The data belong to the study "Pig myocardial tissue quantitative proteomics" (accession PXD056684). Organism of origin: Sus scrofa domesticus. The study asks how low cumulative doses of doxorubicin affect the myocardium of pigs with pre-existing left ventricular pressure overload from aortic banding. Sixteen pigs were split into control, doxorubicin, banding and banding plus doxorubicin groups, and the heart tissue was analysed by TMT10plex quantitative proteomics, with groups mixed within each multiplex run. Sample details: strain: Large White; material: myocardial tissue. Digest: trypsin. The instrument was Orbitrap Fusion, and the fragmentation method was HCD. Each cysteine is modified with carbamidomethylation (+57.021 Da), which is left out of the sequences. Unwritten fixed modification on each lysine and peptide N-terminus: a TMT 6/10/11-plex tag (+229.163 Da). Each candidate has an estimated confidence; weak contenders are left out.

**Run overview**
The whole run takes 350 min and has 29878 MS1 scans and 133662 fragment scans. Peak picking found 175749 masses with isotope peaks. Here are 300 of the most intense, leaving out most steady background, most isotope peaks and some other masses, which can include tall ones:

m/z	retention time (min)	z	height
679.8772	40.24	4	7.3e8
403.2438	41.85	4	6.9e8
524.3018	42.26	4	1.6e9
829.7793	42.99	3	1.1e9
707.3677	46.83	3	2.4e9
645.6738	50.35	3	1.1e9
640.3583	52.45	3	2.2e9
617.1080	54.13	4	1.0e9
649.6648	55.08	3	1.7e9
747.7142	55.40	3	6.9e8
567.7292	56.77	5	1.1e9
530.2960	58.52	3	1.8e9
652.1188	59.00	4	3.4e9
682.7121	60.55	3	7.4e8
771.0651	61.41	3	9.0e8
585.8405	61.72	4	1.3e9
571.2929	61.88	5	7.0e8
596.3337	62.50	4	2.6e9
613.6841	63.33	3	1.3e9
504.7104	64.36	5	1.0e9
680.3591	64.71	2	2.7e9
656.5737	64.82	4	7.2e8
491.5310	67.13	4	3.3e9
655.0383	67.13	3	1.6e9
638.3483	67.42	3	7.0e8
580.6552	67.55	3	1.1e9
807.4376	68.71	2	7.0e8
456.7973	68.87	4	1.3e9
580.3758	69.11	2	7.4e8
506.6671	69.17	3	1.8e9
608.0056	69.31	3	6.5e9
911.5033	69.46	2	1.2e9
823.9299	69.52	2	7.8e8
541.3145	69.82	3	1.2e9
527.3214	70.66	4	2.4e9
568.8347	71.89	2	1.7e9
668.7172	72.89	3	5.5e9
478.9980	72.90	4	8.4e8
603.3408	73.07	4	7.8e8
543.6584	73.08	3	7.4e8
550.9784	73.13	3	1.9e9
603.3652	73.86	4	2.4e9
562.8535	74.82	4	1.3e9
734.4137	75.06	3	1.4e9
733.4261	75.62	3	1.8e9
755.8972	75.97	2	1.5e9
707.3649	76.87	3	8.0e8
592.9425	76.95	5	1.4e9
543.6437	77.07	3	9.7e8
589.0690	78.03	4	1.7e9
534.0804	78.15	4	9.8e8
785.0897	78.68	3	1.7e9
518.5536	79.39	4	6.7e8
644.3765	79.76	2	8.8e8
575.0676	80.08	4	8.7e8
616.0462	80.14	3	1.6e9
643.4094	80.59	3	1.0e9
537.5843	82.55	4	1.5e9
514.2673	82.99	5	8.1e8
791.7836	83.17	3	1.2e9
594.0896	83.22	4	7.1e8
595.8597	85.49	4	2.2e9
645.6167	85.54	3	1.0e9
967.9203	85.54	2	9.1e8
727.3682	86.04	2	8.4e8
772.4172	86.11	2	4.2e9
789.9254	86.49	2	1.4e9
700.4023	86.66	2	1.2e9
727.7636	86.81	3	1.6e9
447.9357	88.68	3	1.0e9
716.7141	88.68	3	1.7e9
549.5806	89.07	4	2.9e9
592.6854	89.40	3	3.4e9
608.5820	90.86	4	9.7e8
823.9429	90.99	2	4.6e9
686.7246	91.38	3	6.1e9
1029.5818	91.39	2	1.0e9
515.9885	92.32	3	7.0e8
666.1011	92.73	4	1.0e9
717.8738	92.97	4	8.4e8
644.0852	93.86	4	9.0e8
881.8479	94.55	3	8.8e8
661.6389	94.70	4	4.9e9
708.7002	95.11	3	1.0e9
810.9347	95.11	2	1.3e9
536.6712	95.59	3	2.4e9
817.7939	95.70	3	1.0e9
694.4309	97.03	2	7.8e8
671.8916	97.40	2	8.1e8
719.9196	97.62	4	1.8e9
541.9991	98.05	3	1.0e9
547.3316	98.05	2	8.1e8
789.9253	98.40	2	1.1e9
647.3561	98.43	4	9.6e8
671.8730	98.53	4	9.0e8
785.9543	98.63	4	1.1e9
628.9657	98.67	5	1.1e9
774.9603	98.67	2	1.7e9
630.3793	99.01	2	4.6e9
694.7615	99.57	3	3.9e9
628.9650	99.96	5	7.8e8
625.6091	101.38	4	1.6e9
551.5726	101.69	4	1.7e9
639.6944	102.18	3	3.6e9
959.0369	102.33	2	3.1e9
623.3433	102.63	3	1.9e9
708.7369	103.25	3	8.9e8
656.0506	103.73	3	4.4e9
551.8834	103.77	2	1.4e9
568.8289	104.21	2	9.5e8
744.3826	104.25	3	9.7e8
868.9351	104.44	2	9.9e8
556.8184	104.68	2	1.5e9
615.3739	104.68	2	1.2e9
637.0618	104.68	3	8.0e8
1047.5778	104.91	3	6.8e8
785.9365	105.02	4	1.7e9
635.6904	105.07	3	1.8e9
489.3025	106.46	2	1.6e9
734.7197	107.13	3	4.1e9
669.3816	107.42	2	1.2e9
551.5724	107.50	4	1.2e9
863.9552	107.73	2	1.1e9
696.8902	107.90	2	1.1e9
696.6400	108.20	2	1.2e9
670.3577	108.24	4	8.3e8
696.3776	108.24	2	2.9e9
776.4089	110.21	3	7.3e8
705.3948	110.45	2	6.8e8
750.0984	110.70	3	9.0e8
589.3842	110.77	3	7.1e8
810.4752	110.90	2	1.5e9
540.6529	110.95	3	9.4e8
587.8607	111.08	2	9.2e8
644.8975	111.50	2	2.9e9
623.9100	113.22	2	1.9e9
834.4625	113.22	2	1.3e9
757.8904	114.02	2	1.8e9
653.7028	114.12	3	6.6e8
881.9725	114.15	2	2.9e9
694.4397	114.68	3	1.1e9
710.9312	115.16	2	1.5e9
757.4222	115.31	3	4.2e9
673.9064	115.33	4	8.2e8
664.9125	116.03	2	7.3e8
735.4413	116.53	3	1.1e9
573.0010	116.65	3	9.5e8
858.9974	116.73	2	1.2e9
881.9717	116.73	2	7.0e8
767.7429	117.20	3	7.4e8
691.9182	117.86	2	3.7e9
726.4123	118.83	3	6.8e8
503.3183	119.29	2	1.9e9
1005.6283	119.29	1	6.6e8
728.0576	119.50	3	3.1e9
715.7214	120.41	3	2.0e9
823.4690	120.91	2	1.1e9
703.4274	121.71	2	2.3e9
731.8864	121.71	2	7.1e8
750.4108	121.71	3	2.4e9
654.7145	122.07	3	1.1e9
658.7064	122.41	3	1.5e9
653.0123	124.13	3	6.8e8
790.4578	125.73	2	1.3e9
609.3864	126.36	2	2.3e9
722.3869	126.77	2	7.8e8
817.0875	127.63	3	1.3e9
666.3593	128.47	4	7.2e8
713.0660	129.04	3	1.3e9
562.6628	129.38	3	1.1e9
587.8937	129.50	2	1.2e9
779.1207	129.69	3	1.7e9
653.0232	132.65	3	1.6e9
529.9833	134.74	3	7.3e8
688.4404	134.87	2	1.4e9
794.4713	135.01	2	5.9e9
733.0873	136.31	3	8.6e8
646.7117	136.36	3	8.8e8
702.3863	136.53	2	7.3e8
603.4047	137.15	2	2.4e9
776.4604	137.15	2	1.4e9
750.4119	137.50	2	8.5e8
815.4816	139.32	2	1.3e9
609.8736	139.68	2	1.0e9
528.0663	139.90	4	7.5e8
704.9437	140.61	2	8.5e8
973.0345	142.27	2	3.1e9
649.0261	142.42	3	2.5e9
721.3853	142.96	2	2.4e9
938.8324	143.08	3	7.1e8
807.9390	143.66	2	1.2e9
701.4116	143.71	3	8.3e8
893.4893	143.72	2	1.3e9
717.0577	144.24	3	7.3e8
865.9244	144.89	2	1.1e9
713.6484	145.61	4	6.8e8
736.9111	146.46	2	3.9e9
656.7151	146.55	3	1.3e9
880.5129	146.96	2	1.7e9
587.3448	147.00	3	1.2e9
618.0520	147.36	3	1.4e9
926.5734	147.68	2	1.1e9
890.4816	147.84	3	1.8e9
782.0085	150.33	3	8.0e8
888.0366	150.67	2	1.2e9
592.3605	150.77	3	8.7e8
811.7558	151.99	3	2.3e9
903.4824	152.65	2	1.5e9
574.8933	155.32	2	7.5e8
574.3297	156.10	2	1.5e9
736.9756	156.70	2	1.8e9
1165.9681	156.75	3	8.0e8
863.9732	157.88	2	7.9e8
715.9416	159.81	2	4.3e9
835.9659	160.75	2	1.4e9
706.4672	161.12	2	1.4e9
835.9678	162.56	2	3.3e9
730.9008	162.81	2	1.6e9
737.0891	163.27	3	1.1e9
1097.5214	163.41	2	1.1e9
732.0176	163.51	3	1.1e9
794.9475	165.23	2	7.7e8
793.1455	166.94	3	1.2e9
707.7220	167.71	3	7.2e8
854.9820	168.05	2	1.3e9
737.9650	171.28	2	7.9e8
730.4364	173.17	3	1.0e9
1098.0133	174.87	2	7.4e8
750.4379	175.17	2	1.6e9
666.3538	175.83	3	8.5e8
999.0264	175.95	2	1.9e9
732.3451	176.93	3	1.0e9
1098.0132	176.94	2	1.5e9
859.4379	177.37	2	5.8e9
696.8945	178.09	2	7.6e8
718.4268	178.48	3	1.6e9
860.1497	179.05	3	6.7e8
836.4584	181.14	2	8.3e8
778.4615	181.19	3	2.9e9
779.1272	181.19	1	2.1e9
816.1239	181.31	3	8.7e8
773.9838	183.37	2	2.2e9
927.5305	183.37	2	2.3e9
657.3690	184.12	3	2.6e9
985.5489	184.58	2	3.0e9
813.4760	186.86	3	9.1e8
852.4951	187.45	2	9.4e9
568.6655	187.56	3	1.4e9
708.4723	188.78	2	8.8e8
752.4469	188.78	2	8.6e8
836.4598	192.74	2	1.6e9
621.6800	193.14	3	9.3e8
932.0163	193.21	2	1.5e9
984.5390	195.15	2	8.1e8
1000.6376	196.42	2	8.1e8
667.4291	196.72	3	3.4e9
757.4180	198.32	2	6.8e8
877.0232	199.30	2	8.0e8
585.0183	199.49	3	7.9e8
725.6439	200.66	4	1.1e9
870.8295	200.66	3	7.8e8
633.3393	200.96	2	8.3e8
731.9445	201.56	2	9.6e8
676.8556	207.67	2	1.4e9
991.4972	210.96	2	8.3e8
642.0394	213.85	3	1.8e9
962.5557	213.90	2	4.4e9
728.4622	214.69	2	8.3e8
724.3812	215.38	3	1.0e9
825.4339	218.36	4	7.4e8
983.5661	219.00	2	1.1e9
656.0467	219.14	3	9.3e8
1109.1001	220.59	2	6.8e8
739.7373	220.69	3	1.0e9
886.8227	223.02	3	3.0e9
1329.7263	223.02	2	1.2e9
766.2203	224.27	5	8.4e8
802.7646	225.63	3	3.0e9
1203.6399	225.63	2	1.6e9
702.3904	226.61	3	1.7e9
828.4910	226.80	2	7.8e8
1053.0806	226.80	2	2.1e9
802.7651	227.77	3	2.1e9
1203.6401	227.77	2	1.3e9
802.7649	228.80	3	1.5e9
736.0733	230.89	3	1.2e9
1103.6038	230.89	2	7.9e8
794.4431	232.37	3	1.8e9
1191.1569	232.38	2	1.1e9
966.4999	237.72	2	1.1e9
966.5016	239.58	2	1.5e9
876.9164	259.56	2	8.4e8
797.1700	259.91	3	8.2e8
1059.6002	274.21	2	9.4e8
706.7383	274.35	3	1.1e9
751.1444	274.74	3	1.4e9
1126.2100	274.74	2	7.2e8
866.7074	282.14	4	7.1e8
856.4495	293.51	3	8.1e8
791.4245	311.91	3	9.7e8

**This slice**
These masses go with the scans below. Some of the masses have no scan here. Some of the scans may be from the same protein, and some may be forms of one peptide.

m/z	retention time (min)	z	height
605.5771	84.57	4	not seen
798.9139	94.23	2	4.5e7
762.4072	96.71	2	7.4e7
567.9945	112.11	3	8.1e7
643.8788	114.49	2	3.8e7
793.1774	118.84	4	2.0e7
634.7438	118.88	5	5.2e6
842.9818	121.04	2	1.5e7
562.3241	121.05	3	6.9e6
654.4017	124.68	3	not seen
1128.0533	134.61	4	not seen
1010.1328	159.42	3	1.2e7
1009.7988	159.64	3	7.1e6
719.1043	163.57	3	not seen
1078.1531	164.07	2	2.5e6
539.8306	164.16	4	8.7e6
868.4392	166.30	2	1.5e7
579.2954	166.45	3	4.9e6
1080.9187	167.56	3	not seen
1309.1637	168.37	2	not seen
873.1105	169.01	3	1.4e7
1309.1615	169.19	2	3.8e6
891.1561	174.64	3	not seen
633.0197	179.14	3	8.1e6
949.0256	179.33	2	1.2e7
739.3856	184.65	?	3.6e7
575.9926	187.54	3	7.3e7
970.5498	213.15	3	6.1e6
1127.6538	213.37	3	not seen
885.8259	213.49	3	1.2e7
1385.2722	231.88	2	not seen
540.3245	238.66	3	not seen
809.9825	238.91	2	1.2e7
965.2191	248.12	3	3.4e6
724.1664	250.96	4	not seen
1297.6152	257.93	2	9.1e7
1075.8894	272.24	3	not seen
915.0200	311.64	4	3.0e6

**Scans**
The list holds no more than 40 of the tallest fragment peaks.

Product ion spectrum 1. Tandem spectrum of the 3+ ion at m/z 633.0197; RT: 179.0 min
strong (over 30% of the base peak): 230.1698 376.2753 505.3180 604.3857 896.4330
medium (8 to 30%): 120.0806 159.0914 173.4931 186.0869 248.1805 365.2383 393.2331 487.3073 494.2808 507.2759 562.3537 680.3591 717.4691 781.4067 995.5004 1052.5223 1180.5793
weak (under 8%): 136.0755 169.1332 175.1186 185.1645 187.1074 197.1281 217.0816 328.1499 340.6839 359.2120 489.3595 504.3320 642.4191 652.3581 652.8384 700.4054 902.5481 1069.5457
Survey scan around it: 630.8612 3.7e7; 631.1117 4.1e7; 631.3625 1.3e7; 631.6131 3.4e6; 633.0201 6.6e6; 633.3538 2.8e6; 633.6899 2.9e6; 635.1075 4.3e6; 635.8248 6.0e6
What each peak is:
376.2753 y1
505.3180 y2
604.3857 y3
717.4691 y4
902.5481 y6
393.2331 b1
494.2808 b2
680.3591 b3
781.4067 b4
896.4330 b5
995.5004 b6
1052.5223 b7
1180.5793 b8
487.3073 y2-H2O
365.2383 a1
652.3581 a3
186.0869 int. GQ
217.0816 int. TD
136.0755 Imm-Y
159.0914 Imm-W
230.1698 cleaved tag
Proposed peptide: YTWTDVGQLVEK, probability 99%
Protein: Glycogen debranching enzyme (A0A8D2C351)

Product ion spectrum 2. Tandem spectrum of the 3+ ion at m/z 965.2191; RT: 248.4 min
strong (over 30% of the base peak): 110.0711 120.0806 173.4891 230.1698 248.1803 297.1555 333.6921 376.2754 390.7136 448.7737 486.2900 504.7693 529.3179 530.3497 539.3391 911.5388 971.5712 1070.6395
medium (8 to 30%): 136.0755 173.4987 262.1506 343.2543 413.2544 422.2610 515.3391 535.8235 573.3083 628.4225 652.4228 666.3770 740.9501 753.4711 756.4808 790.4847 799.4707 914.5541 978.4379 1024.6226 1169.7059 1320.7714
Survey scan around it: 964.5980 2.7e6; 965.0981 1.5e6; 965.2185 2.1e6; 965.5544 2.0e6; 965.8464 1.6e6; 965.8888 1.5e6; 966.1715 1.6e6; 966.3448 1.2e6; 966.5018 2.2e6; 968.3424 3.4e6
What each peak is:
376.2754 y1
539.3391 y2
652.4228 y3
753.4711 y4
911.5388 y6
1024.6226 y7
1320.7714 y10
343.2543 b1
515.3391 b3
628.4225 b4
756.4808 b5
914.5541 b7
971.5712 b8
1070.6395 b9
1169.7059 b10
297.1555 int. PAQ
136.0755 Imm-Y
230.1698 cleaved tag
Proposed peptide: ITALQSAGVVVSMSPAQLGTTIYK, probability 99%
Protein: Succinate--CoA ligase [ADP/GDP-forming] subunit alpha, mitochondrial (SUCLG1, O19069)

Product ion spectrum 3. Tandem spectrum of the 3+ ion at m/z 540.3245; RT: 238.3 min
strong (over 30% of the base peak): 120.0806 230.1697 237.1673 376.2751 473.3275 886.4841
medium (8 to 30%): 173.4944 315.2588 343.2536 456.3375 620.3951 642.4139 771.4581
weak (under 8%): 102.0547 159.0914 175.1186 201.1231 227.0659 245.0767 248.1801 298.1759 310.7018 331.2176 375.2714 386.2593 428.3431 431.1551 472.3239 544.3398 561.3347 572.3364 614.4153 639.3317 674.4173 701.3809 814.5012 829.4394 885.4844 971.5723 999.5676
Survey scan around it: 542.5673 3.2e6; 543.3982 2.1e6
What each peak is:
376.2751 y1
473.3275 y2
237.1673 y2 2+
620.3951 y3
310.7018 y3 2+
343.2536 b1
456.3375 b2
642.4139 b3
771.4581 b4
886.4841 b5
999.5676 b6
315.2588 a1
428.3431 a2
614.4153 a3
971.5723 a6
227.0659 int. ED-H2O
245.0767 int. ED
431.1551 int. WED
102.0547 Imm-E
120.0806 Imm-F
159.0914 Imm-W
230.1697 cleaved tag
Proposed peptide: IIWEDIFPK, probability 99%
Protein: Glycogen debranching enzyme (A0A8D2C351)

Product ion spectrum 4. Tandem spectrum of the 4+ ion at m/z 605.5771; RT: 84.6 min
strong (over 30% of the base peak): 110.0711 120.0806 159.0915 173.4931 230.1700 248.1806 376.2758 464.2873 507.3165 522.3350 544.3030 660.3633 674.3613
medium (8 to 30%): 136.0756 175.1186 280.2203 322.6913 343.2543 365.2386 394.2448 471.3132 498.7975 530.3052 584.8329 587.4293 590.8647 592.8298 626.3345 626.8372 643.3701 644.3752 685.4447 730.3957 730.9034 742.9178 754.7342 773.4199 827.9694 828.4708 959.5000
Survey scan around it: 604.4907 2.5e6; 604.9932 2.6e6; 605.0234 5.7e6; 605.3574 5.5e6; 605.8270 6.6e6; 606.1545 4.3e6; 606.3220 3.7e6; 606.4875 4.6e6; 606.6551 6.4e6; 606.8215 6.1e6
What each peak is:
376.2758 y1
507.3165 y2
644.3752 y3
322.6913 y3 2+
773.4199 y4
959.5000 y5
587.4293 b1
464.2873 b4 2+
544.3030 b5 2+
592.8298 b6 2+
674.3613 b7 2+
730.9034 b8 2+
110.0711 Imm-H
136.0756 Imm-Y
159.0915 Imm-W
230.1700 cleaved tag
Proposed peptide: KPQDCPYLWEHMK, probability 99%
Protein: Glycogen debranching enzyme (A0A8D2C351)

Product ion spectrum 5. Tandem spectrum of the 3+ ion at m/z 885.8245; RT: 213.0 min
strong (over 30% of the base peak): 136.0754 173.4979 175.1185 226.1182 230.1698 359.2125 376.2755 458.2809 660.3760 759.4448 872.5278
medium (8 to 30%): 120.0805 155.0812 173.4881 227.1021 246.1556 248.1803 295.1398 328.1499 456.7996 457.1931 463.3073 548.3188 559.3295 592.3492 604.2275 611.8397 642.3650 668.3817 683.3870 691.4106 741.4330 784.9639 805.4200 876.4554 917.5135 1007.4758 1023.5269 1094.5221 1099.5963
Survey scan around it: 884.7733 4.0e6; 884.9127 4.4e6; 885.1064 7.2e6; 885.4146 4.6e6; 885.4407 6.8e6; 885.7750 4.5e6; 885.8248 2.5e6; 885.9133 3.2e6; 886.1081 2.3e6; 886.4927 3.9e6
What each peak is:
175.1185 y1
246.1556 y2
784.9639 y12 2+
1099.5963 y17 2+
359.2125 b1
458.2809 b2
683.3870 b4
230.1698 cleaved tag
Proposed peptide: EVPQMCIPGKIEEVVLEAR, probability 90%
Protein: Glycogen debranching enzyme (A0A8D2C351)
Another precursor seems to contribute: ETVTVLPGASYFSSDESFAM[+15.9949]IR (3+, m/z 884.77): b3 559.3295, b4 660.3760, b5 759.4448, b6 872.5278

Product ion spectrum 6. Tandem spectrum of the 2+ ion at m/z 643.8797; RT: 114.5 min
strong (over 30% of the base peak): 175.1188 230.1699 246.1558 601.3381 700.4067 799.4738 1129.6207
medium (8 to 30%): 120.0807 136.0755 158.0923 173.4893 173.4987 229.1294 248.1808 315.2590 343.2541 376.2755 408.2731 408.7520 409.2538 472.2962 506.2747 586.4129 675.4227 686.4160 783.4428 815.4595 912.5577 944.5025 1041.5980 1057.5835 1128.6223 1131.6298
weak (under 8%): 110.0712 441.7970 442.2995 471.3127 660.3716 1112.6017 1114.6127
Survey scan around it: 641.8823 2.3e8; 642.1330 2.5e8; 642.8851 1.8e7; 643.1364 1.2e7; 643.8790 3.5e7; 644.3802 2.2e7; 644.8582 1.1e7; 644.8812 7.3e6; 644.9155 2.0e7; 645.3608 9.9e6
What each peak is:
175.1188 y1
246.1558 y2
686.4160 y6
815.4595 y7
944.5025 y8
343.2541 b1
472.2962 b2
601.3381 b3
700.4067 b4
799.4738 b5
912.5577 b6
1041.5980 b7
158.0923 y1-NH3
229.1294 y2-NH3
315.2590 a1
230.1699 cleaved tag
Proposed peptide: IEEVVLEAR, probability 99%
Protein: Glycogen debranching enzyme (A0A8D2C351)

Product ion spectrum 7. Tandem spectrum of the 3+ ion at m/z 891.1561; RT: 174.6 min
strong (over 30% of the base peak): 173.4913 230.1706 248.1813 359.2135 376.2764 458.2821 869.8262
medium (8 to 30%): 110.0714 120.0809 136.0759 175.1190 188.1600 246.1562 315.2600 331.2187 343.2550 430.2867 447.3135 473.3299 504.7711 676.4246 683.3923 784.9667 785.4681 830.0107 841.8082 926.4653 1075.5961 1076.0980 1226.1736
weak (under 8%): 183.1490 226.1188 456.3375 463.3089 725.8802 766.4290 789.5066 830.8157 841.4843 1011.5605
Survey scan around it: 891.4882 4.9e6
Compared with scan 5, this peptide measures about 15.99 Da heavier. The peaks in common include that scan's b1, b2, b4, y1, y2 and y12 2+.
What each peak is:
175.1190 y1
246.1562 y2
784.9667 y12 2+
359.2135 b1
458.2821 b2
683.3923 b4
766.4290 b5-CH4SO
926.4653 b6-CH4SO
331.2187 a1
430.2867 a2
869.8262 parent-CH4SO 3+
230.1706 cleaved tag
785.4681 y12 2+ isotope
Proposed peptide: EVPQM[+15.9949]CIPGKIEEVVLEAR, probability 90%
Protein: Glycogen debranching enzyme (A0A8D2C351)

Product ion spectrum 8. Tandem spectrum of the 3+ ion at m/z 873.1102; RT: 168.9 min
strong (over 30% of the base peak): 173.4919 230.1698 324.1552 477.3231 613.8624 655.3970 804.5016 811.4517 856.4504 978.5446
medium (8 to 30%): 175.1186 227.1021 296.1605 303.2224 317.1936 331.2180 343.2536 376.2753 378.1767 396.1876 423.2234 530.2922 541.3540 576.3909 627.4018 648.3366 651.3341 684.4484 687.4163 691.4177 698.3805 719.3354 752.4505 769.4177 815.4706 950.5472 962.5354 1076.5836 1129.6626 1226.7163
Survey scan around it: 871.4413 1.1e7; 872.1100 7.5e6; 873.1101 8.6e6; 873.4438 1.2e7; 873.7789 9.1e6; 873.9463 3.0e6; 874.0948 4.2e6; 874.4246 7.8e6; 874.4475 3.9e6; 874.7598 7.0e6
What each peak is:
175.1186 y1
317.1936 y3
687.4163 y7
815.4706 y8
962.5354 y9
1076.5836 y10
530.2922 b2
698.3805 b4
769.4177 b5
856.4504 b6
230.1698 cleaved tag
Proposed peptide: WNPAASPSDTGEVNFQSGIIAAR, probability 90%
Protein: Glycogen debranching enzyme (A0A8D2C351)

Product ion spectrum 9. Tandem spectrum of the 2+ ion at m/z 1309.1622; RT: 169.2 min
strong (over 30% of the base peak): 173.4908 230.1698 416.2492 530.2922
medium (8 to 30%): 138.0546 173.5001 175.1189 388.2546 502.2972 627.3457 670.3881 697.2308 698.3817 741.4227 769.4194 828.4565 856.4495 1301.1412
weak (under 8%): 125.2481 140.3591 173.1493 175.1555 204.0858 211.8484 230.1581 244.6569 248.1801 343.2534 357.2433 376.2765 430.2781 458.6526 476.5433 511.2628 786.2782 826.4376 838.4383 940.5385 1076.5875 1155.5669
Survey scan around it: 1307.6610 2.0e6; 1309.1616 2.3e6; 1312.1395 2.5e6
The same neutral mass as scan 8, in a different charge state and at about the same time. Recurring here: scan 8's b2, b4, b5, b6, y1 and y10.
What each peak is:
175.1189 y1
430.2781 y4
1076.5875 y10
416.2492 b1
530.2922 b2
627.3457 b3
698.3817 b4
769.4194 b5
856.4495 b6
1155.5669 b9
670.3881 y7-NH3
838.4383 b6-H2O
388.2546 a1
502.2972 a2
741.4227 a5
828.4565 a6
230.1698 cleaved tag
Proposed peptide: WNPAASPSDTGEVNFQSGIIAAR, probability 90%
Protein: Glycogen debranching enzyme (A0A8D2C351)

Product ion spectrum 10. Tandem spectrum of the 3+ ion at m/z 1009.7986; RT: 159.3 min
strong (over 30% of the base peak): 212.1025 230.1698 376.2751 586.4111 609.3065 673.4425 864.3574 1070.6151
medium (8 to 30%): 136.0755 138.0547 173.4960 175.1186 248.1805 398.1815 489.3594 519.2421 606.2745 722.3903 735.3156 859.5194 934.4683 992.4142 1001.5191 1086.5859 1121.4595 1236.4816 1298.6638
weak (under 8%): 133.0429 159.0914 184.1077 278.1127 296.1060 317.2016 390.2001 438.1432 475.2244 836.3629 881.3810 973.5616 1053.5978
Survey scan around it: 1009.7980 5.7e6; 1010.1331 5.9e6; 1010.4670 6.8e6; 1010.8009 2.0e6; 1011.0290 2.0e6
What each peak is:
376.2751 y1
489.3594 y2
586.4111 y3
673.4425 y4
859.5194 y5
973.5616 y6
1070.6151 y7
390.2001 b1
519.2421 b2
606.2745 b3
735.3156 b4
864.3574 b5
992.4142 b6
1121.4595 b7
1236.4816 b8
1053.5978 y7-NH3
722.3903 y10-NH3 2+
836.3629 a5
184.1077 int. PN-CO
212.1025 int. PN
278.1127 int. YN
398.1815 int. PNW
438.1432 int. CYN
133.0429 Imm-C(cam)
136.0755 Imm-Y
159.0914 Imm-W
230.1698 cleaved tag
Proposed peptide: CESEEQEDGGGCYNIPNWSPLK, probability 99%
Protein: Glycogen debranching enzyme (A0A8D2C351)

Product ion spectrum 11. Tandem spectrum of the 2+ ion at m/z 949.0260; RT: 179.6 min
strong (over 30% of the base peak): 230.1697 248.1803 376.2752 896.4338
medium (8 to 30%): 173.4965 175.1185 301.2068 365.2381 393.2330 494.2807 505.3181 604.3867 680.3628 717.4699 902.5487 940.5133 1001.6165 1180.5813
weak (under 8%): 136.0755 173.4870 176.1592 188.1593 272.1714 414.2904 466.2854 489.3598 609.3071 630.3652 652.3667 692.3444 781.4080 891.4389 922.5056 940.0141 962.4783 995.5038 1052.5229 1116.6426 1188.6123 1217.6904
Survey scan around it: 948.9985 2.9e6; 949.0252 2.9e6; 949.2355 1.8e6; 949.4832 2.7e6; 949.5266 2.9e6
The same neutral mass as scan 1, at another charge. The peaks in common include scan 1's b6, b7, b8, y1, y2, y3, y4 and y6.
What each peak is:
376.2752 y1
505.3181 y2
604.3867 y3
717.4699 y4
902.5487 y6
1001.6165 y7
1116.6426 y8
1217.6904 y9
393.2330 b1
494.2807 b2
680.3628 b3
781.4080 b4
896.4338 b5
995.5038 b6
1052.5229 b7
1180.5813 b8
365.2381 a1
466.2854 a2
652.3667 a3
940.0141 parent-H2O 2+
940.5133 parent-NH3 2+
136.0755 Imm-Y
230.1697 cleaved tag
Proposed peptide: YTWTDVGQLVEK, probability 99%
Protein: Glycogen debranching enzyme (A0A8D2C351)

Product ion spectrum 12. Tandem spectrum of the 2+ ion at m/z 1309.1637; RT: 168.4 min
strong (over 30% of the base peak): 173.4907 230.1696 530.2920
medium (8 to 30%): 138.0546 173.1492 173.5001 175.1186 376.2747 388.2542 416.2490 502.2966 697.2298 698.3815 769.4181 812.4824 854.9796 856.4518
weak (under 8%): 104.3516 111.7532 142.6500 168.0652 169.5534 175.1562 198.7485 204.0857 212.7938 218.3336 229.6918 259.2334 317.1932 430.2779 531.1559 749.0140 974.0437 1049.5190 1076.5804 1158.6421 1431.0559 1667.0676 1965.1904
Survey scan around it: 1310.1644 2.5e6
The same precursor as scan 9. Recurring here: scan 9's b1, b2, b4, b5, b6, y1, y4 and y10.
What each peak is:
175.1186 y1
317.1932 y3
430.2779 y4
1076.5804 y10
416.2490 b1
530.2920 b2
698.3815 b4
769.4181 b5
856.4518 b6
388.2542 a1
502.2966 a2
230.1696 cleaved tag
Proposed peptide: WNPAASPSDTGEVNFQSGIIAAR, probability 90%
Protein: Glycogen debranching enzyme (A0A8D2C351)

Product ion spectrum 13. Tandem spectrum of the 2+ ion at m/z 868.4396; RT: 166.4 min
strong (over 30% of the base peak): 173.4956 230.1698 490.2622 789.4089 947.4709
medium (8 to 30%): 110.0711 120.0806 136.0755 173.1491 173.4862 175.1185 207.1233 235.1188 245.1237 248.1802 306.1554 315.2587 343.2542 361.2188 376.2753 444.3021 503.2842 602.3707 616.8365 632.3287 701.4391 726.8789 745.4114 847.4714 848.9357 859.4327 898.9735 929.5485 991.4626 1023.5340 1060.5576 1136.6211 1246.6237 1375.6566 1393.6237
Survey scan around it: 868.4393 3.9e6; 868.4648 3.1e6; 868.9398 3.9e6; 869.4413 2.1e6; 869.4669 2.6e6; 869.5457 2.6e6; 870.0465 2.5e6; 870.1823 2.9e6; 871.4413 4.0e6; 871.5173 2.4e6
What each peak is:
175.1185 y1
361.2188 y3
490.2622 y4
789.4089 y7
991.4626 y9
1393.6237 y12
343.2542 b1
503.2842 b2
632.3287 b3
745.4114 b4
947.4709 b6
1060.5576 b7
1246.6237 b9
1375.6566 b10
245.1237 y2-NH3
315.2587 a1
859.4327 parent-H2O 2+
230.1698 cleaved tag
Proposed peptide: ICELSDLADEVSR, probability 99%
Protein: Mitochondrial antiviral-signaling protein (MAVS, A0A8D0UVT4)

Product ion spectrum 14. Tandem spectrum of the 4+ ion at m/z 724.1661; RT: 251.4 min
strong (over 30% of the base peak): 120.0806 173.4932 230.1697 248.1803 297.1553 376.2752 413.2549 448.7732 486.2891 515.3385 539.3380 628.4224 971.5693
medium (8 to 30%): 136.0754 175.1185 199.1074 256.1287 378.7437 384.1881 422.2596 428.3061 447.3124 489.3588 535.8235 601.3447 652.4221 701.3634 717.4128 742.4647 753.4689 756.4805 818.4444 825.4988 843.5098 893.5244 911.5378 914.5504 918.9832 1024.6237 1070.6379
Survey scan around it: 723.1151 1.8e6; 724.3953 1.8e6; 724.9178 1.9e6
The same neutral mass as scan 2, in a different charge state, but 3 min later. Recurring here: scan 2's b8, b9, y1, y2, y3, y4, y6 and y7.
What each peak is:
376.2752 y1
539.3380 y2
652.4221 y3
753.4689 y4
911.5378 y6
1024.6237 y7
515.3385 b3
628.4224 b4
756.4805 b5
843.5098 b6
914.5504 b7
971.5693 b8
1070.6379 b9
893.5244 y6-H2O
825.4988 b6-H2O
256.1287 int. SPA
297.1553 int. PAQ
384.1881 int. SPAQ
136.0754 Imm-Y
230.1697 cleaved tag
Proposed peptide: ITALQSAGVVVSMSPAQLGTTIYK, probability 99%
Protein: Succinate--CoA ligase [ADP/GDP-forming] subunit alpha, mitochondrial (SUCLG1, O19069)

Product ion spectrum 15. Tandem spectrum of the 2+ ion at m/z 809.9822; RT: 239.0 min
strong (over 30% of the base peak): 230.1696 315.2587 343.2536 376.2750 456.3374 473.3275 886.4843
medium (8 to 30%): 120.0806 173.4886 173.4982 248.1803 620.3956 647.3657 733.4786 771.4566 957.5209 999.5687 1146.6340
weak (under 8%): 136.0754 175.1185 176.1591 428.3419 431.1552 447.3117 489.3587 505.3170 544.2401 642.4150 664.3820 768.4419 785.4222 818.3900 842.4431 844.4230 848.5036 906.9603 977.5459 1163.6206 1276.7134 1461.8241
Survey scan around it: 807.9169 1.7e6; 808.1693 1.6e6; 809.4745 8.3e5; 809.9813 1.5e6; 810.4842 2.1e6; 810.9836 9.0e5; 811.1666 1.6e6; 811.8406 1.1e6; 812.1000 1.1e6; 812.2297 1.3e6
The same neutral mass as scan 3, in a different charge state. Shared peaks include scan 3's b2, b3, b4, b5, b6, y1, y2 and y3.
What each peak is:
376.2750 y1
473.3275 y2
620.3956 y3
733.4786 y4
848.5036 y5
977.5459 y6
1163.6206 y7
1276.7134 y8
343.2536 b1
456.3374 b2
642.4150 b3
771.4566 b4
886.4843 b5
999.5687 b6
1146.6340 b7
315.2587 a1
428.3419 a2
431.1552 int. WED
544.2401 int. IWED
120.0806 Imm-F
230.1696 cleaved tag
Proposed peptide: IIWEDIFPK, probability 99%
Protein: Glycogen debranching enzyme (A0A8D2C351)

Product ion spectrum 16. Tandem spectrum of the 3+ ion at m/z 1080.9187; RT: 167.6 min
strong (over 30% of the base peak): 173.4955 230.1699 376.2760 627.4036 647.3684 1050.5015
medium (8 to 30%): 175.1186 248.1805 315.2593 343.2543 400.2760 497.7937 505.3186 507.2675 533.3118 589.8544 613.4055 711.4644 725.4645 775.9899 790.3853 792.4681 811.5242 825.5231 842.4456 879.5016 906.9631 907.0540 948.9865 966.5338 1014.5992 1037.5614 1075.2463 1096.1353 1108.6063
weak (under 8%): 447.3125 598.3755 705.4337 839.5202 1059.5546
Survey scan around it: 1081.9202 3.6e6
What each peak is:
175.1186 y1
507.2675 y4
790.3853 y7
1050.5015 y9
343.2543 b1
400.2760 b2
598.3755 b4
711.4644 b5
839.5202 b6
627.4036 b8 2+
725.4645 b10 2+
775.9899 b11 2+
825.5231 b12 2+
907.0540 b13 2+
1014.5992 b15 2+
1096.1353 b16 2+
315.2593 a1
811.5242 a6
1075.2463 parent-NH3 3+
230.1699 cleaved tag
Proposed peptide: LGPTLQGKPVTVYTNYPYPGEAFNR, probability 99%
Protein: Glycogen debranching enzyme (A0A8D2C351)

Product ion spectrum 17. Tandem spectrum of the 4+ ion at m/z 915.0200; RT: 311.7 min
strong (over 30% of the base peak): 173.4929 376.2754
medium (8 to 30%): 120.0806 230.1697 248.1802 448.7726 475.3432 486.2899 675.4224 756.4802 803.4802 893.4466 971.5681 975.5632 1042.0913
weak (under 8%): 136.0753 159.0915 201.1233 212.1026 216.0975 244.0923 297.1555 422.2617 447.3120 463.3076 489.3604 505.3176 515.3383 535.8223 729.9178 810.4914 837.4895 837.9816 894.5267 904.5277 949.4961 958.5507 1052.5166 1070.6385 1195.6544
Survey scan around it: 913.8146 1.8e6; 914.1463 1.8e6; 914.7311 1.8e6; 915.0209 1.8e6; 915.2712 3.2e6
What each peak is:
376.2754 y1
505.3176 y2
1042.0913 y14 2+
515.3383 b3
756.4802 b5
971.5681 b8
1070.6385 b9
216.0975 int. SAG
297.1555 int. PAQ
120.0806 Imm-F
136.0753 Imm-Y
230.1697 cleaved tag
Proposed peptide: ITALQSAGVVVSMSPAQLGTTIYKEFEK via the M+1 peak, probability 90%
Protein: Succinate--CoA ligase [ADP/GDP-forming] subunit alpha, mitochondrial (SUCLG1, O19069)

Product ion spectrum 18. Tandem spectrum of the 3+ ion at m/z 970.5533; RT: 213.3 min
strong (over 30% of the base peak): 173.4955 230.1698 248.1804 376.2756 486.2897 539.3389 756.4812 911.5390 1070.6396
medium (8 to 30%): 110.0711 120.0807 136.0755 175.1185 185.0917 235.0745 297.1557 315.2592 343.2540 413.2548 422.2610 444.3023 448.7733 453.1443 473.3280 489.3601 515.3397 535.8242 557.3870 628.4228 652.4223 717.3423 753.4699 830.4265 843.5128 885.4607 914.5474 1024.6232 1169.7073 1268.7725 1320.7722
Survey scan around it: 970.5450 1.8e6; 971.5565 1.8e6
Against scan 2, this peptide measures about 16.00 Da heavier. Recurring here: scan 2's b10, y1, y2, y3, y4, y6, y7 and y10.
What each peak is:
376.2756 y1
539.3389 y2
652.4223 y3
753.4699 y4
911.5390 y6
1024.6232 y7
1320.7722 y10
343.2540 b1
444.3023 b2
515.3397 b3
628.4228 b4
756.4812 b5
843.5128 b6
914.5474 b7
1070.6396 b9
1169.7073 b10
1268.7725 b11
315.2592 a1
185.0917 int. SP
235.0745 int. SM[+15.9949]
297.1557 int. PAQ
136.0755 Imm-Y
230.1698 cleaved tag
Proposed peptide: ITALQSAGVVVSM[+15.9949]SPAQLGTTIYK, probability 99%
Protein: Succinate--CoA ligase [ADP/GDP-forming] subunit alpha, mitochondrial (SUCLG1, O19069)

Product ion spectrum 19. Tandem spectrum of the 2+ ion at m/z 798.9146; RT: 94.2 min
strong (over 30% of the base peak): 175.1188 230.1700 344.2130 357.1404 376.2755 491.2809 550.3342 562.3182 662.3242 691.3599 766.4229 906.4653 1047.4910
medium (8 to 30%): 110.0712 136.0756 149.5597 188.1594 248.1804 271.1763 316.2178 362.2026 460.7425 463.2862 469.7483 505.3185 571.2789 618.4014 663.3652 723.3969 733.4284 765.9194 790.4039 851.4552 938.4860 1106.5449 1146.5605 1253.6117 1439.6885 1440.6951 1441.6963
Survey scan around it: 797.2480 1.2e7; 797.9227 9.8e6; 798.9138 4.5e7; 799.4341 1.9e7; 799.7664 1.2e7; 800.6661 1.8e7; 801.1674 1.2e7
What each peak is:
175.1188 y1
550.3342 y4
906.4653 y8
1106.5449 y10
1253.6117 y11
344.2130 b1
491.2809 b2
562.3182 b3
691.3599 b4
1047.4910 b8
1146.5605 b9
271.1763 y2-NH3
316.2178 a1
463.2862 a2
663.3652 a4
790.4039 parent-NH3 2+
357.1404 int. PGSD
136.0756 Imm-Y
230.1700 cleaved tag
Proposed peptide: NFAEPGSDVYLR, probability 99%
Protein: Glycogen debranching enzyme (A0A8D2C351)

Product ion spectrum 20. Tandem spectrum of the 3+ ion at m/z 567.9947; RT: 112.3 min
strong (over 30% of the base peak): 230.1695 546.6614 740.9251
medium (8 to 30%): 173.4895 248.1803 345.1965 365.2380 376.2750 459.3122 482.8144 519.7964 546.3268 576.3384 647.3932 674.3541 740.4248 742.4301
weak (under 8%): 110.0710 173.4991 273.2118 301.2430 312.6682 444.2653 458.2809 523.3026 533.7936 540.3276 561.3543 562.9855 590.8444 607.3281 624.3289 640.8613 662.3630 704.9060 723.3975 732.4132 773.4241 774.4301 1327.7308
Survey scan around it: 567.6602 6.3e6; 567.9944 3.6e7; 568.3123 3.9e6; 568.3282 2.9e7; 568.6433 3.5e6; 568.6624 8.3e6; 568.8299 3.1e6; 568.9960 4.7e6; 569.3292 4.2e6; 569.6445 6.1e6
What each peak is: no ion series assigned
Proposed peptide: no peptide assigned

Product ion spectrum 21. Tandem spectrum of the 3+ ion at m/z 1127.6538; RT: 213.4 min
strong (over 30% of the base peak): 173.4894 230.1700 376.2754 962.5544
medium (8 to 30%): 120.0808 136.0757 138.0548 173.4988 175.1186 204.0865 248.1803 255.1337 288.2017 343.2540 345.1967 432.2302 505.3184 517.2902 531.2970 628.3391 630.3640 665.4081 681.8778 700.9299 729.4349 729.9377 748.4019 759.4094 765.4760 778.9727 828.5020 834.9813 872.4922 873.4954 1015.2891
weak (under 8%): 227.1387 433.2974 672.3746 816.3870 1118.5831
What each peak is:
376.2754 y1
665.4081 b8 2+
700.9299 b9 2+
729.4349 b10 2+
778.9727 b11 2+
828.5020 b12 2+
136.0757 Imm-Y
230.1700 cleaved tag
729.9377 b10 2+ isotope
Proposed peptide: EKITALQSAGVVVSMSPAQLGTTIYK via the M+1 peak, probability 60%; something else, probability 40%
Protein: Succinate--CoA ligase [ADP/GDP-forming] subunit alpha, mitochondrial (SUCLG1, O19069), if the peptide is right

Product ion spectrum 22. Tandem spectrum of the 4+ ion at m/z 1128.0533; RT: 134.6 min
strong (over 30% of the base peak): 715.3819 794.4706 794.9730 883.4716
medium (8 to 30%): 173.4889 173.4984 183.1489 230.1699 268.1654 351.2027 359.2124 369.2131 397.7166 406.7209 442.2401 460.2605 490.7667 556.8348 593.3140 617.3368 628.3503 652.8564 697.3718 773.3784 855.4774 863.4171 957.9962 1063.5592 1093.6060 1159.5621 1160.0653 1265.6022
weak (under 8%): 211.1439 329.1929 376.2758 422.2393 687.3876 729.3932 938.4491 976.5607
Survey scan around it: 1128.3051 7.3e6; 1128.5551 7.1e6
What each peak is:
329.1929 y3
556.8348 y8 2+
729.3932 y11 2+
957.9962 y14 2+
1159.5621 y18 2+
773.3784 y18 3+
1265.6022 y20 2+
938.4491 y22 3+
359.2124 b1
460.2605 b2
628.3503 b4
715.3819 b5
883.4716 b7
1093.6060 b9
697.3718 b5-H2O
687.3876 a5
855.4774 a7
183.1489 int. PI-CO
211.1439 int. PI
268.1654 int. PIG
369.2131 int. PIGT
230.1699 cleaved tag
1160.0653 y18 2+ isotope
Proposed peptide: ETPASPAPIGTAAGGTSPWPDSNSDRWDSEEPELSKPGR via the M+1 peak, probability 90%
Protein: Mitochondrial antiviral-signaling protein (MAVS, A0A8D0UVT4)

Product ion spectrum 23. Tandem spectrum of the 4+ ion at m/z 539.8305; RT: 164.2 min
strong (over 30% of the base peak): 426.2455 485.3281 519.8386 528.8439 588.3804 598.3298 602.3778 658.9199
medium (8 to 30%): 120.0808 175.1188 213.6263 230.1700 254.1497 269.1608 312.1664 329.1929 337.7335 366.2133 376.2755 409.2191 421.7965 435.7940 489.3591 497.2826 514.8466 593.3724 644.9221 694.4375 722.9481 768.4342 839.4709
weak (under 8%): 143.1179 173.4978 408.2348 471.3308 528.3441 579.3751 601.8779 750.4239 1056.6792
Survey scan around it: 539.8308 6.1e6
What each peak is:
175.1188 y1
329.1929 y3
426.2455 y4
213.6263 y4 2+
497.2826 y5
598.3298 y6
768.4342 y8
839.4709 y9
337.7335 b2 2+
435.7940 b4 2+
485.3281 b5 2+
1056.6792 b6
528.8439 b6 2+
602.3778 b7 2+
658.9199 b8 2+
694.4375 b9 2+
722.9481 b10 2+
312.1664 y3-NH3
408.2348 y4-H2O
409.2191 y4-NH3
750.4239 y8-H2O
519.8386 b6-H2O 2+
593.3724 b7-H2O 2+
120.0808 Imm-F
230.1700 cleaved tag
Proposed peptide: SKPVVSFIAGLTAPPGR via the M+1 peak, probability 99%
Protein: Succinate--CoA ligase [ADP/GDP-forming] subunit alpha, mitochondrial (SUCLG1, O19069)

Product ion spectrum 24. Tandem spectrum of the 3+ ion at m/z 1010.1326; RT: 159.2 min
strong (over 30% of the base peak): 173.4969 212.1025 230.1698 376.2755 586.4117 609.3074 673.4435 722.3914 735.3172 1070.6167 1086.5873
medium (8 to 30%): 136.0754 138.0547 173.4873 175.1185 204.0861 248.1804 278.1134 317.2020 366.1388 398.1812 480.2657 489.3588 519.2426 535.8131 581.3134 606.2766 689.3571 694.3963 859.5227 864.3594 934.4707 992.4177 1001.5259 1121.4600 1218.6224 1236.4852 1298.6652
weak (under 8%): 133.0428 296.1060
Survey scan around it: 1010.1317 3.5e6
What each peak is:
376.2755 y1
489.3588 y2
586.4117 y3
673.4435 y4
859.5227 y5
1070.6167 y7
535.8131 y7 2+
519.2426 b2
606.2766 b3
735.3172 b4
864.3594 b5
992.4177 b6
1121.4600 b7
1236.4852 b8
722.3914 y10-NH3 2+
212.1025 int. PN
278.1134 int. YN
398.1812 int. PNW
133.0428 Imm-C(cam)
136.0754 Imm-Y
230.1698 cleaved tag
Proposed peptide: CESEEQEDGGGCYNIPNWSPLK via the M+1 peak, probability 98%
Protein: Glycogen debranching enzyme (A0A8D2C351)

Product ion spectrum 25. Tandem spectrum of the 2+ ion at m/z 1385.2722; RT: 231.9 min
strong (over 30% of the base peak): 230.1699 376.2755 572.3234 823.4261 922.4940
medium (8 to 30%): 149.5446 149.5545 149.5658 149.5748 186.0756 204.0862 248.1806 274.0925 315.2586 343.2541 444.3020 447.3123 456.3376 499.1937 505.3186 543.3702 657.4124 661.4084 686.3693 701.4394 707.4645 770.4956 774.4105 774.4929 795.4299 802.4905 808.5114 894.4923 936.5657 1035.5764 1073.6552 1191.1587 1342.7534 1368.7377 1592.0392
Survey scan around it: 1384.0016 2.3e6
What each peak is:
376.2755 y1
447.3123 y2
707.4645 y4
808.5114 y5
936.5657 y6
572.3234 b4
686.3693 b5
823.4261 b6
922.4940 b7
1035.5764 b8
543.3702 y3-NH3
795.4299 a6
894.4923 a7
230.1699 cleaved tag
Proposed peptide: VGADNHVLPLDCVTLQTFLAK, probability 99%
Protein: Glycogen debranching enzyme (A0A8D2C351)

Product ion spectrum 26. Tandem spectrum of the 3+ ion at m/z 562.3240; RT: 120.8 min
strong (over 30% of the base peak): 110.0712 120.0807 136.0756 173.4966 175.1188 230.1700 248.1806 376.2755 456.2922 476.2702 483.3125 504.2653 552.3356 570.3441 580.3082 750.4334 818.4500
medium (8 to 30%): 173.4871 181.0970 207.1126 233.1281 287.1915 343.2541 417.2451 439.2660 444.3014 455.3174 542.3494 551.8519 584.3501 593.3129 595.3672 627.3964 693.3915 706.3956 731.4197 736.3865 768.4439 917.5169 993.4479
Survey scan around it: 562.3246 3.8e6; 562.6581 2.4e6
What each peak is:
175.1188 y1
456.2922 y4
584.3501 y5
731.4197 y6
818.4500 y7
917.5169 y8
287.1915 b1
483.3125 b3
570.3441 b4
768.4439 b6
439.2660 y4-NH3
593.3129 y11-NH3 2+
552.3356 b4-H2O
750.4334 b6-H2O
455.3174 a3
542.3494 a4
120.0807 Imm-F
230.1700 cleaved tag
Proposed peptide: GPVSPTVSFQPLAR, probability 99%
Protein: Mitochondrial antiviral-signaling protein (MAVS, A0A8D0UVT4)

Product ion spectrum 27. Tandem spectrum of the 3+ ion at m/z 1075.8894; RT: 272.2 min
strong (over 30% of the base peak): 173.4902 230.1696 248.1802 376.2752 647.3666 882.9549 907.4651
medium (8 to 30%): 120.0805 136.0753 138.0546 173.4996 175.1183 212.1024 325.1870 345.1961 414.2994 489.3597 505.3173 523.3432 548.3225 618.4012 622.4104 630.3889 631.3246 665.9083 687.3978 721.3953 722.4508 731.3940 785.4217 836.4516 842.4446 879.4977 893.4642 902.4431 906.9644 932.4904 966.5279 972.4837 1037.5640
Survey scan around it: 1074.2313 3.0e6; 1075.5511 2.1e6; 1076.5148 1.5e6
What each peak is: no ion series assigned
Proposed peptide: no confident match

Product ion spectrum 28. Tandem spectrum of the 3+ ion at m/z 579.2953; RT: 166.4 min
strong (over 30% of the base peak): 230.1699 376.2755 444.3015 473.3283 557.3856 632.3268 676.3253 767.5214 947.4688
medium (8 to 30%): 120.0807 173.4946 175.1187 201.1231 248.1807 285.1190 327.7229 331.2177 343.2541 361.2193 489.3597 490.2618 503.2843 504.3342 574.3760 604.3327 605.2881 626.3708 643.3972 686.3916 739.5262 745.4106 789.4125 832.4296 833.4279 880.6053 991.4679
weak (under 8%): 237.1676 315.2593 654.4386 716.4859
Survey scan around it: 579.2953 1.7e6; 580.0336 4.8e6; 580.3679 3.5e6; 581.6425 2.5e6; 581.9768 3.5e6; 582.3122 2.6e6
The same neutral mass as scan 13, at another charge and at about the same time. Recurring here: that scan's b3, b4, b6, y1, y3, y4, y7 and y9.
What each peak is:
175.1187 y1
361.2193 y3
490.2618 y4
605.2881 y5
676.3253 y6
789.4125 y7
991.4679 y9
343.2541 b1
503.2843 b2
632.3268 b3
745.4106 b4
947.4688 b6
315.2593 a1
604.3327 a3
230.1699 cleaved tag
Proposed peptide: ICELSDLADEVSR, probability 99%
Protein: Mitochondrial antiviral-signaling protein (MAVS, A0A8D0UVT4)

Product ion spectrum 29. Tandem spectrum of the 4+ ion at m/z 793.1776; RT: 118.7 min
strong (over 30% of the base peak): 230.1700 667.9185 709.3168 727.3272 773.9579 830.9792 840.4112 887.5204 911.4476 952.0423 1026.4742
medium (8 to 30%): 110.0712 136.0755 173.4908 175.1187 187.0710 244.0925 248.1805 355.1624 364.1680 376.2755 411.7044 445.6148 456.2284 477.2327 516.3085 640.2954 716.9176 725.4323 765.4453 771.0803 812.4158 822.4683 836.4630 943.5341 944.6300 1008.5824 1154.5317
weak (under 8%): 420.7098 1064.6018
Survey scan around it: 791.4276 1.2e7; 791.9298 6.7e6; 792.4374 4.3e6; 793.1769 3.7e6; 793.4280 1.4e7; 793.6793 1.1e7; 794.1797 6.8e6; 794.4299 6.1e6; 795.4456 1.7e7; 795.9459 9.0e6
What each peak is:
376.2755 y1
944.6300 y4
667.9185 y7 2+
445.6148 y7 3+
725.4323 y8 2+
773.9579 y9 2+
516.3085 y9 3+
830.9792 y10 2+
887.5204 y11 2+
952.0423 y12 2+
1008.5824 y13 2+
477.2327 b2
640.2954 b3
727.3272 b4
840.4112 b5
911.4476 b6
1026.4742 b7
1154.5317 b8
716.9176 y8-NH3 2+
765.4453 y9-NH3 2+
822.4683 y10-NH3 2+
943.5341 y12-NH3 2+
709.3168 b4-H2O
812.4158 a5
187.0710 int. AD
244.0925 int. DQ
136.0755 Imm-Y
230.1700 cleaved tag
Proposed peptide: SCYSLADQLELNPDFSRPNKK, probability 99%
Protein: Glycogen debranching enzyme (A0A8D2C351)

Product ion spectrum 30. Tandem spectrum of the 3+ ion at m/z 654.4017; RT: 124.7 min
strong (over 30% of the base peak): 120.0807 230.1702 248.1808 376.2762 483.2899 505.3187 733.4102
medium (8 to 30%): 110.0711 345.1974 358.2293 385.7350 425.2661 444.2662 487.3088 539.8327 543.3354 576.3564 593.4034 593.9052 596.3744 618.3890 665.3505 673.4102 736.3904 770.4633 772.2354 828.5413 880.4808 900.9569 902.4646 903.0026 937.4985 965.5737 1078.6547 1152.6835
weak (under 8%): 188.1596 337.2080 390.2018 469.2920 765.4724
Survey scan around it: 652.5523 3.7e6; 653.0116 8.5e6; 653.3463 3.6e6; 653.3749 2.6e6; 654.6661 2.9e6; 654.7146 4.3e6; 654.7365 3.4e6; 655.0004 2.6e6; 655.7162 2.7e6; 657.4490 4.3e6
What each peak is:
376.2762 y1
1078.6547 y5
539.8327 y5 2+
596.3744 y6 2+
770.4633 b6
230.1702 cleaved tag
Proposed peptide: IGLAEGLESEKK, probability 40%; something else, probability 60%
Protein: Receptor-type tyrosine-protein phosphatase zeta (PTPRZ1, A0A8D1LBF4), if the peptide is right

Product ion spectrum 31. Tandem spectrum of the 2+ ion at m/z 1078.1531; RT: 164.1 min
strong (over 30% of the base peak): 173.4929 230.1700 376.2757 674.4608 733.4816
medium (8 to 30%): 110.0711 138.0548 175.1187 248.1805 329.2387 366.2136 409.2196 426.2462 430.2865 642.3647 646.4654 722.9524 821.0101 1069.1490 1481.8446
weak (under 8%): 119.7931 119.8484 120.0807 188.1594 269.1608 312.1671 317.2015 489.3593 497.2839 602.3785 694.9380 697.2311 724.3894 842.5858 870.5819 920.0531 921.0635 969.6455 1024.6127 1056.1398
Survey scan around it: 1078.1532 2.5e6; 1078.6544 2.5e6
What each peak is:
175.1187 y1
426.2462 y4
497.2839 y5
1481.8446 y15
920.0531 y16 2+
317.2015 b1
674.4608 b2
870.5819 b4
969.6455 b5
722.9524 b10 2+
312.1671 y3-NH3
409.2196 y4-NH3
821.0101 b12-H2O 2+
646.4654 a2
842.5858 a4
1069.1490 parent-H2O 2+
120.0807 Imm-F
230.1700 cleaved tag
Proposed peptide: SKPVVSFIAGLTAPPGR, probability 99%
Protein: Succinate--CoA ligase [ADP/GDP-forming] subunit alpha, mitochondrial (SUCLG1, O19069)

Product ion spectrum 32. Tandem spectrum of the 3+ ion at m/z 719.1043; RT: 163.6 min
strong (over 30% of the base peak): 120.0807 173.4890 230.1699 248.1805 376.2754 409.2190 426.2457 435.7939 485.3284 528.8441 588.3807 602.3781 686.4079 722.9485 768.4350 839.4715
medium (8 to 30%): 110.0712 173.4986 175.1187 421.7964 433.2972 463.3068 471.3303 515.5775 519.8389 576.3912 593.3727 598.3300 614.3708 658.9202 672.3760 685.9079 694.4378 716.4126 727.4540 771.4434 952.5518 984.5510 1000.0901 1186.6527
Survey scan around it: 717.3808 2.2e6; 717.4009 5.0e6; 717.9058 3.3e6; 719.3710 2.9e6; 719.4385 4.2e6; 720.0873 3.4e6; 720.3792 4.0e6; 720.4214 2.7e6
Same neutral mass as scan 31, in a different charge state. The peaks in common include scan 31's b10 2+, y1 and y4.
What each peak is:
175.1187 y1
426.2457 y4
598.3300 y6
768.4350 y8
839.4715 y9
952.5518 y10
1186.6527 y12
435.7939 b4 2+
485.3284 b5 2+
528.8441 b6 2+
602.3781 b7 2+
658.9202 b8 2+
694.4378 b9 2+
722.9485 b10 2+
409.2190 y4-NH3
519.8389 b6-H2O 2+
593.3727 b7-H2O 2+
120.0807 Imm-F
230.1699 cleaved tag
Proposed peptide: SKPVVSFIAGLTAPPGR, probability 99%
Protein: Succinate--CoA ligase [ADP/GDP-forming] subunit alpha, mitochondrial (SUCLG1, O19069)

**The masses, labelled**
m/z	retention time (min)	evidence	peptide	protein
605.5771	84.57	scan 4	KPQDCPYLWEHMK	Glycogen debranching enzyme (A0A8D2C351)
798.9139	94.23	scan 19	NFAEPGSDVYLR	Glycogen debranching enzyme (A0A8D2C351)
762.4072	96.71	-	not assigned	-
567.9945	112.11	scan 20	not assigned	-
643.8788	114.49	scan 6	IEEVVLEAR	Glycogen debranching enzyme (A0A8D2C351)
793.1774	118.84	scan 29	SCYSLADQLELNPDFSRPNKK	Glycogen debranching enzyme (A0A8D2C351)
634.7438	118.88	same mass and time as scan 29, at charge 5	SCYSLADQLELNPDFSRPNKK	Glycogen debranching enzyme (A0A8D2C351)
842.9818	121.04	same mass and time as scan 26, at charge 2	GPVSPTVSFQPLAR	MAVS
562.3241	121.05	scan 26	GPVSPTVSFQPLAR	MAVS
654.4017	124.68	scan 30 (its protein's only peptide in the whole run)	IGLAEGLESEKK (only a guess)	PTPRZ1, if the peptide is right (rests on one peptide)
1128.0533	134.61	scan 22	ETPASPAPIGTAAGGTSPWPDSNSDRWDSEEPELSKPGR via the M+1 peak	MAVS
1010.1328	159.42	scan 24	CESEEQEDGGGCYNIPNWSPLK via the M+1 peak	Glycogen debranching enzyme (A0A8D2C351)
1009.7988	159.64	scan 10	CESEEQEDGGGCYNIPNWSPLK	Glycogen debranching enzyme (A0A8D2C351)
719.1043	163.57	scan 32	SKPVVSFIAGLTAPPGR	SUCLG1
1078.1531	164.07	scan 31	SKPVVSFIAGLTAPPGR	SUCLG1
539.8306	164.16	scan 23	SKPVVSFIAGLTAPPGR via the M+1 peak	SUCLG1
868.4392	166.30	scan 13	ICELSDLADEVSR	MAVS
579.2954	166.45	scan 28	ICELSDLADEVSR	MAVS
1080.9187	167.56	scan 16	LGPTLQGKPVTVYTNYPYPGEAFNR	Glycogen debranching enzyme (A0A8D2C351)
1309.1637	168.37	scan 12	WNPAASPSDTGEVNFQSGIIAAR	Glycogen debranching enzyme (A0A8D2C351)
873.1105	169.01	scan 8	WNPAASPSDTGEVNFQSGIIAAR	Glycogen debranching enzyme (A0A8D2C351)
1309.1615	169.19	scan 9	WNPAASPSDTGEVNFQSGIIAAR	Glycogen debranching enzyme (A0A8D2C351)
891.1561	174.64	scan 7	EVPQM[+15.9949]CIPGKIEEVVLEAR	Glycogen debranching enzyme (A0A8D2C351)
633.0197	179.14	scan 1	YTWTDVGQLVEK	Glycogen debranching enzyme (A0A8D2C351)
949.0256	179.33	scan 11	YTWTDVGQLVEK	Glycogen debranching enzyme (A0A8D2C351)
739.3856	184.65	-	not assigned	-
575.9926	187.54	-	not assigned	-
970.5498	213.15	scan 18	ITALQSAGVVVSM[+15.9949]SPAQLGTTIYK	SUCLG1
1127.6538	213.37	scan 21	EKITALQSAGVVVSMSPAQLGTTIYK via the M+1 peak (uncertain)	SUCLG1, if the peptide is right
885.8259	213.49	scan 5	EVPQMCIPGKIEEVVLEAR	Glycogen debranching enzyme (A0A8D2C351)
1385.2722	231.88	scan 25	VGADNHVLPLDCVTLQTFLAK	Glycogen debranching enzyme (A0A8D2C351)
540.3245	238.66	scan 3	IIWEDIFPK	Glycogen debranching enzyme (A0A8D2C351)
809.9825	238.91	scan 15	IIWEDIFPK	Glycogen debranching enzyme (A0A8D2C351)
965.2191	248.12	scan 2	ITALQSAGVVVSMSPAQLGTTIYK	SUCLG1
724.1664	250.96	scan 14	ITALQSAGVVVSMSPAQLGTTIYK	SUCLG1
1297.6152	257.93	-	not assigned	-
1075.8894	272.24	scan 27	not assigned	-
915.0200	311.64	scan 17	ITALQSAGVVVSMSPAQLGTTIYKEFEK via the M+1 peak	SUCLG1

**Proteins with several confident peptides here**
- Scans 1, 3, 4, 5, 6, 7, 8, 9, 10, 11, 12, 15, 16, 19, 24, 25 and 29: 11 peptides of Glycogen debranching enzyme (A0A8D2C351). These scans cover residues 35-59, 115-135, 171-203, 287-295, 479-490, 507-519, 689-711, 771-789 and 920-941 of its 1541 residues.
- Scans 2, 14, 17, 18, 23, 31 and 32: 3 peptides of Succinate--CoA ligase [ADP/GDP-forming] subunit alpha, mitochondrial (SUCLG1, O19069). These scans cover residues 279-295 and 315-342 of its 346 residues. Scan 21 may belong here too.
- Scans 13, 22, 26 and 28: 3 peptides of Mitochondrial antiviral-signaling protein (MAVS, A0A8D0UVT4). These scans cover residues 78-90, 217-230 and 374-412 of its 532 residues.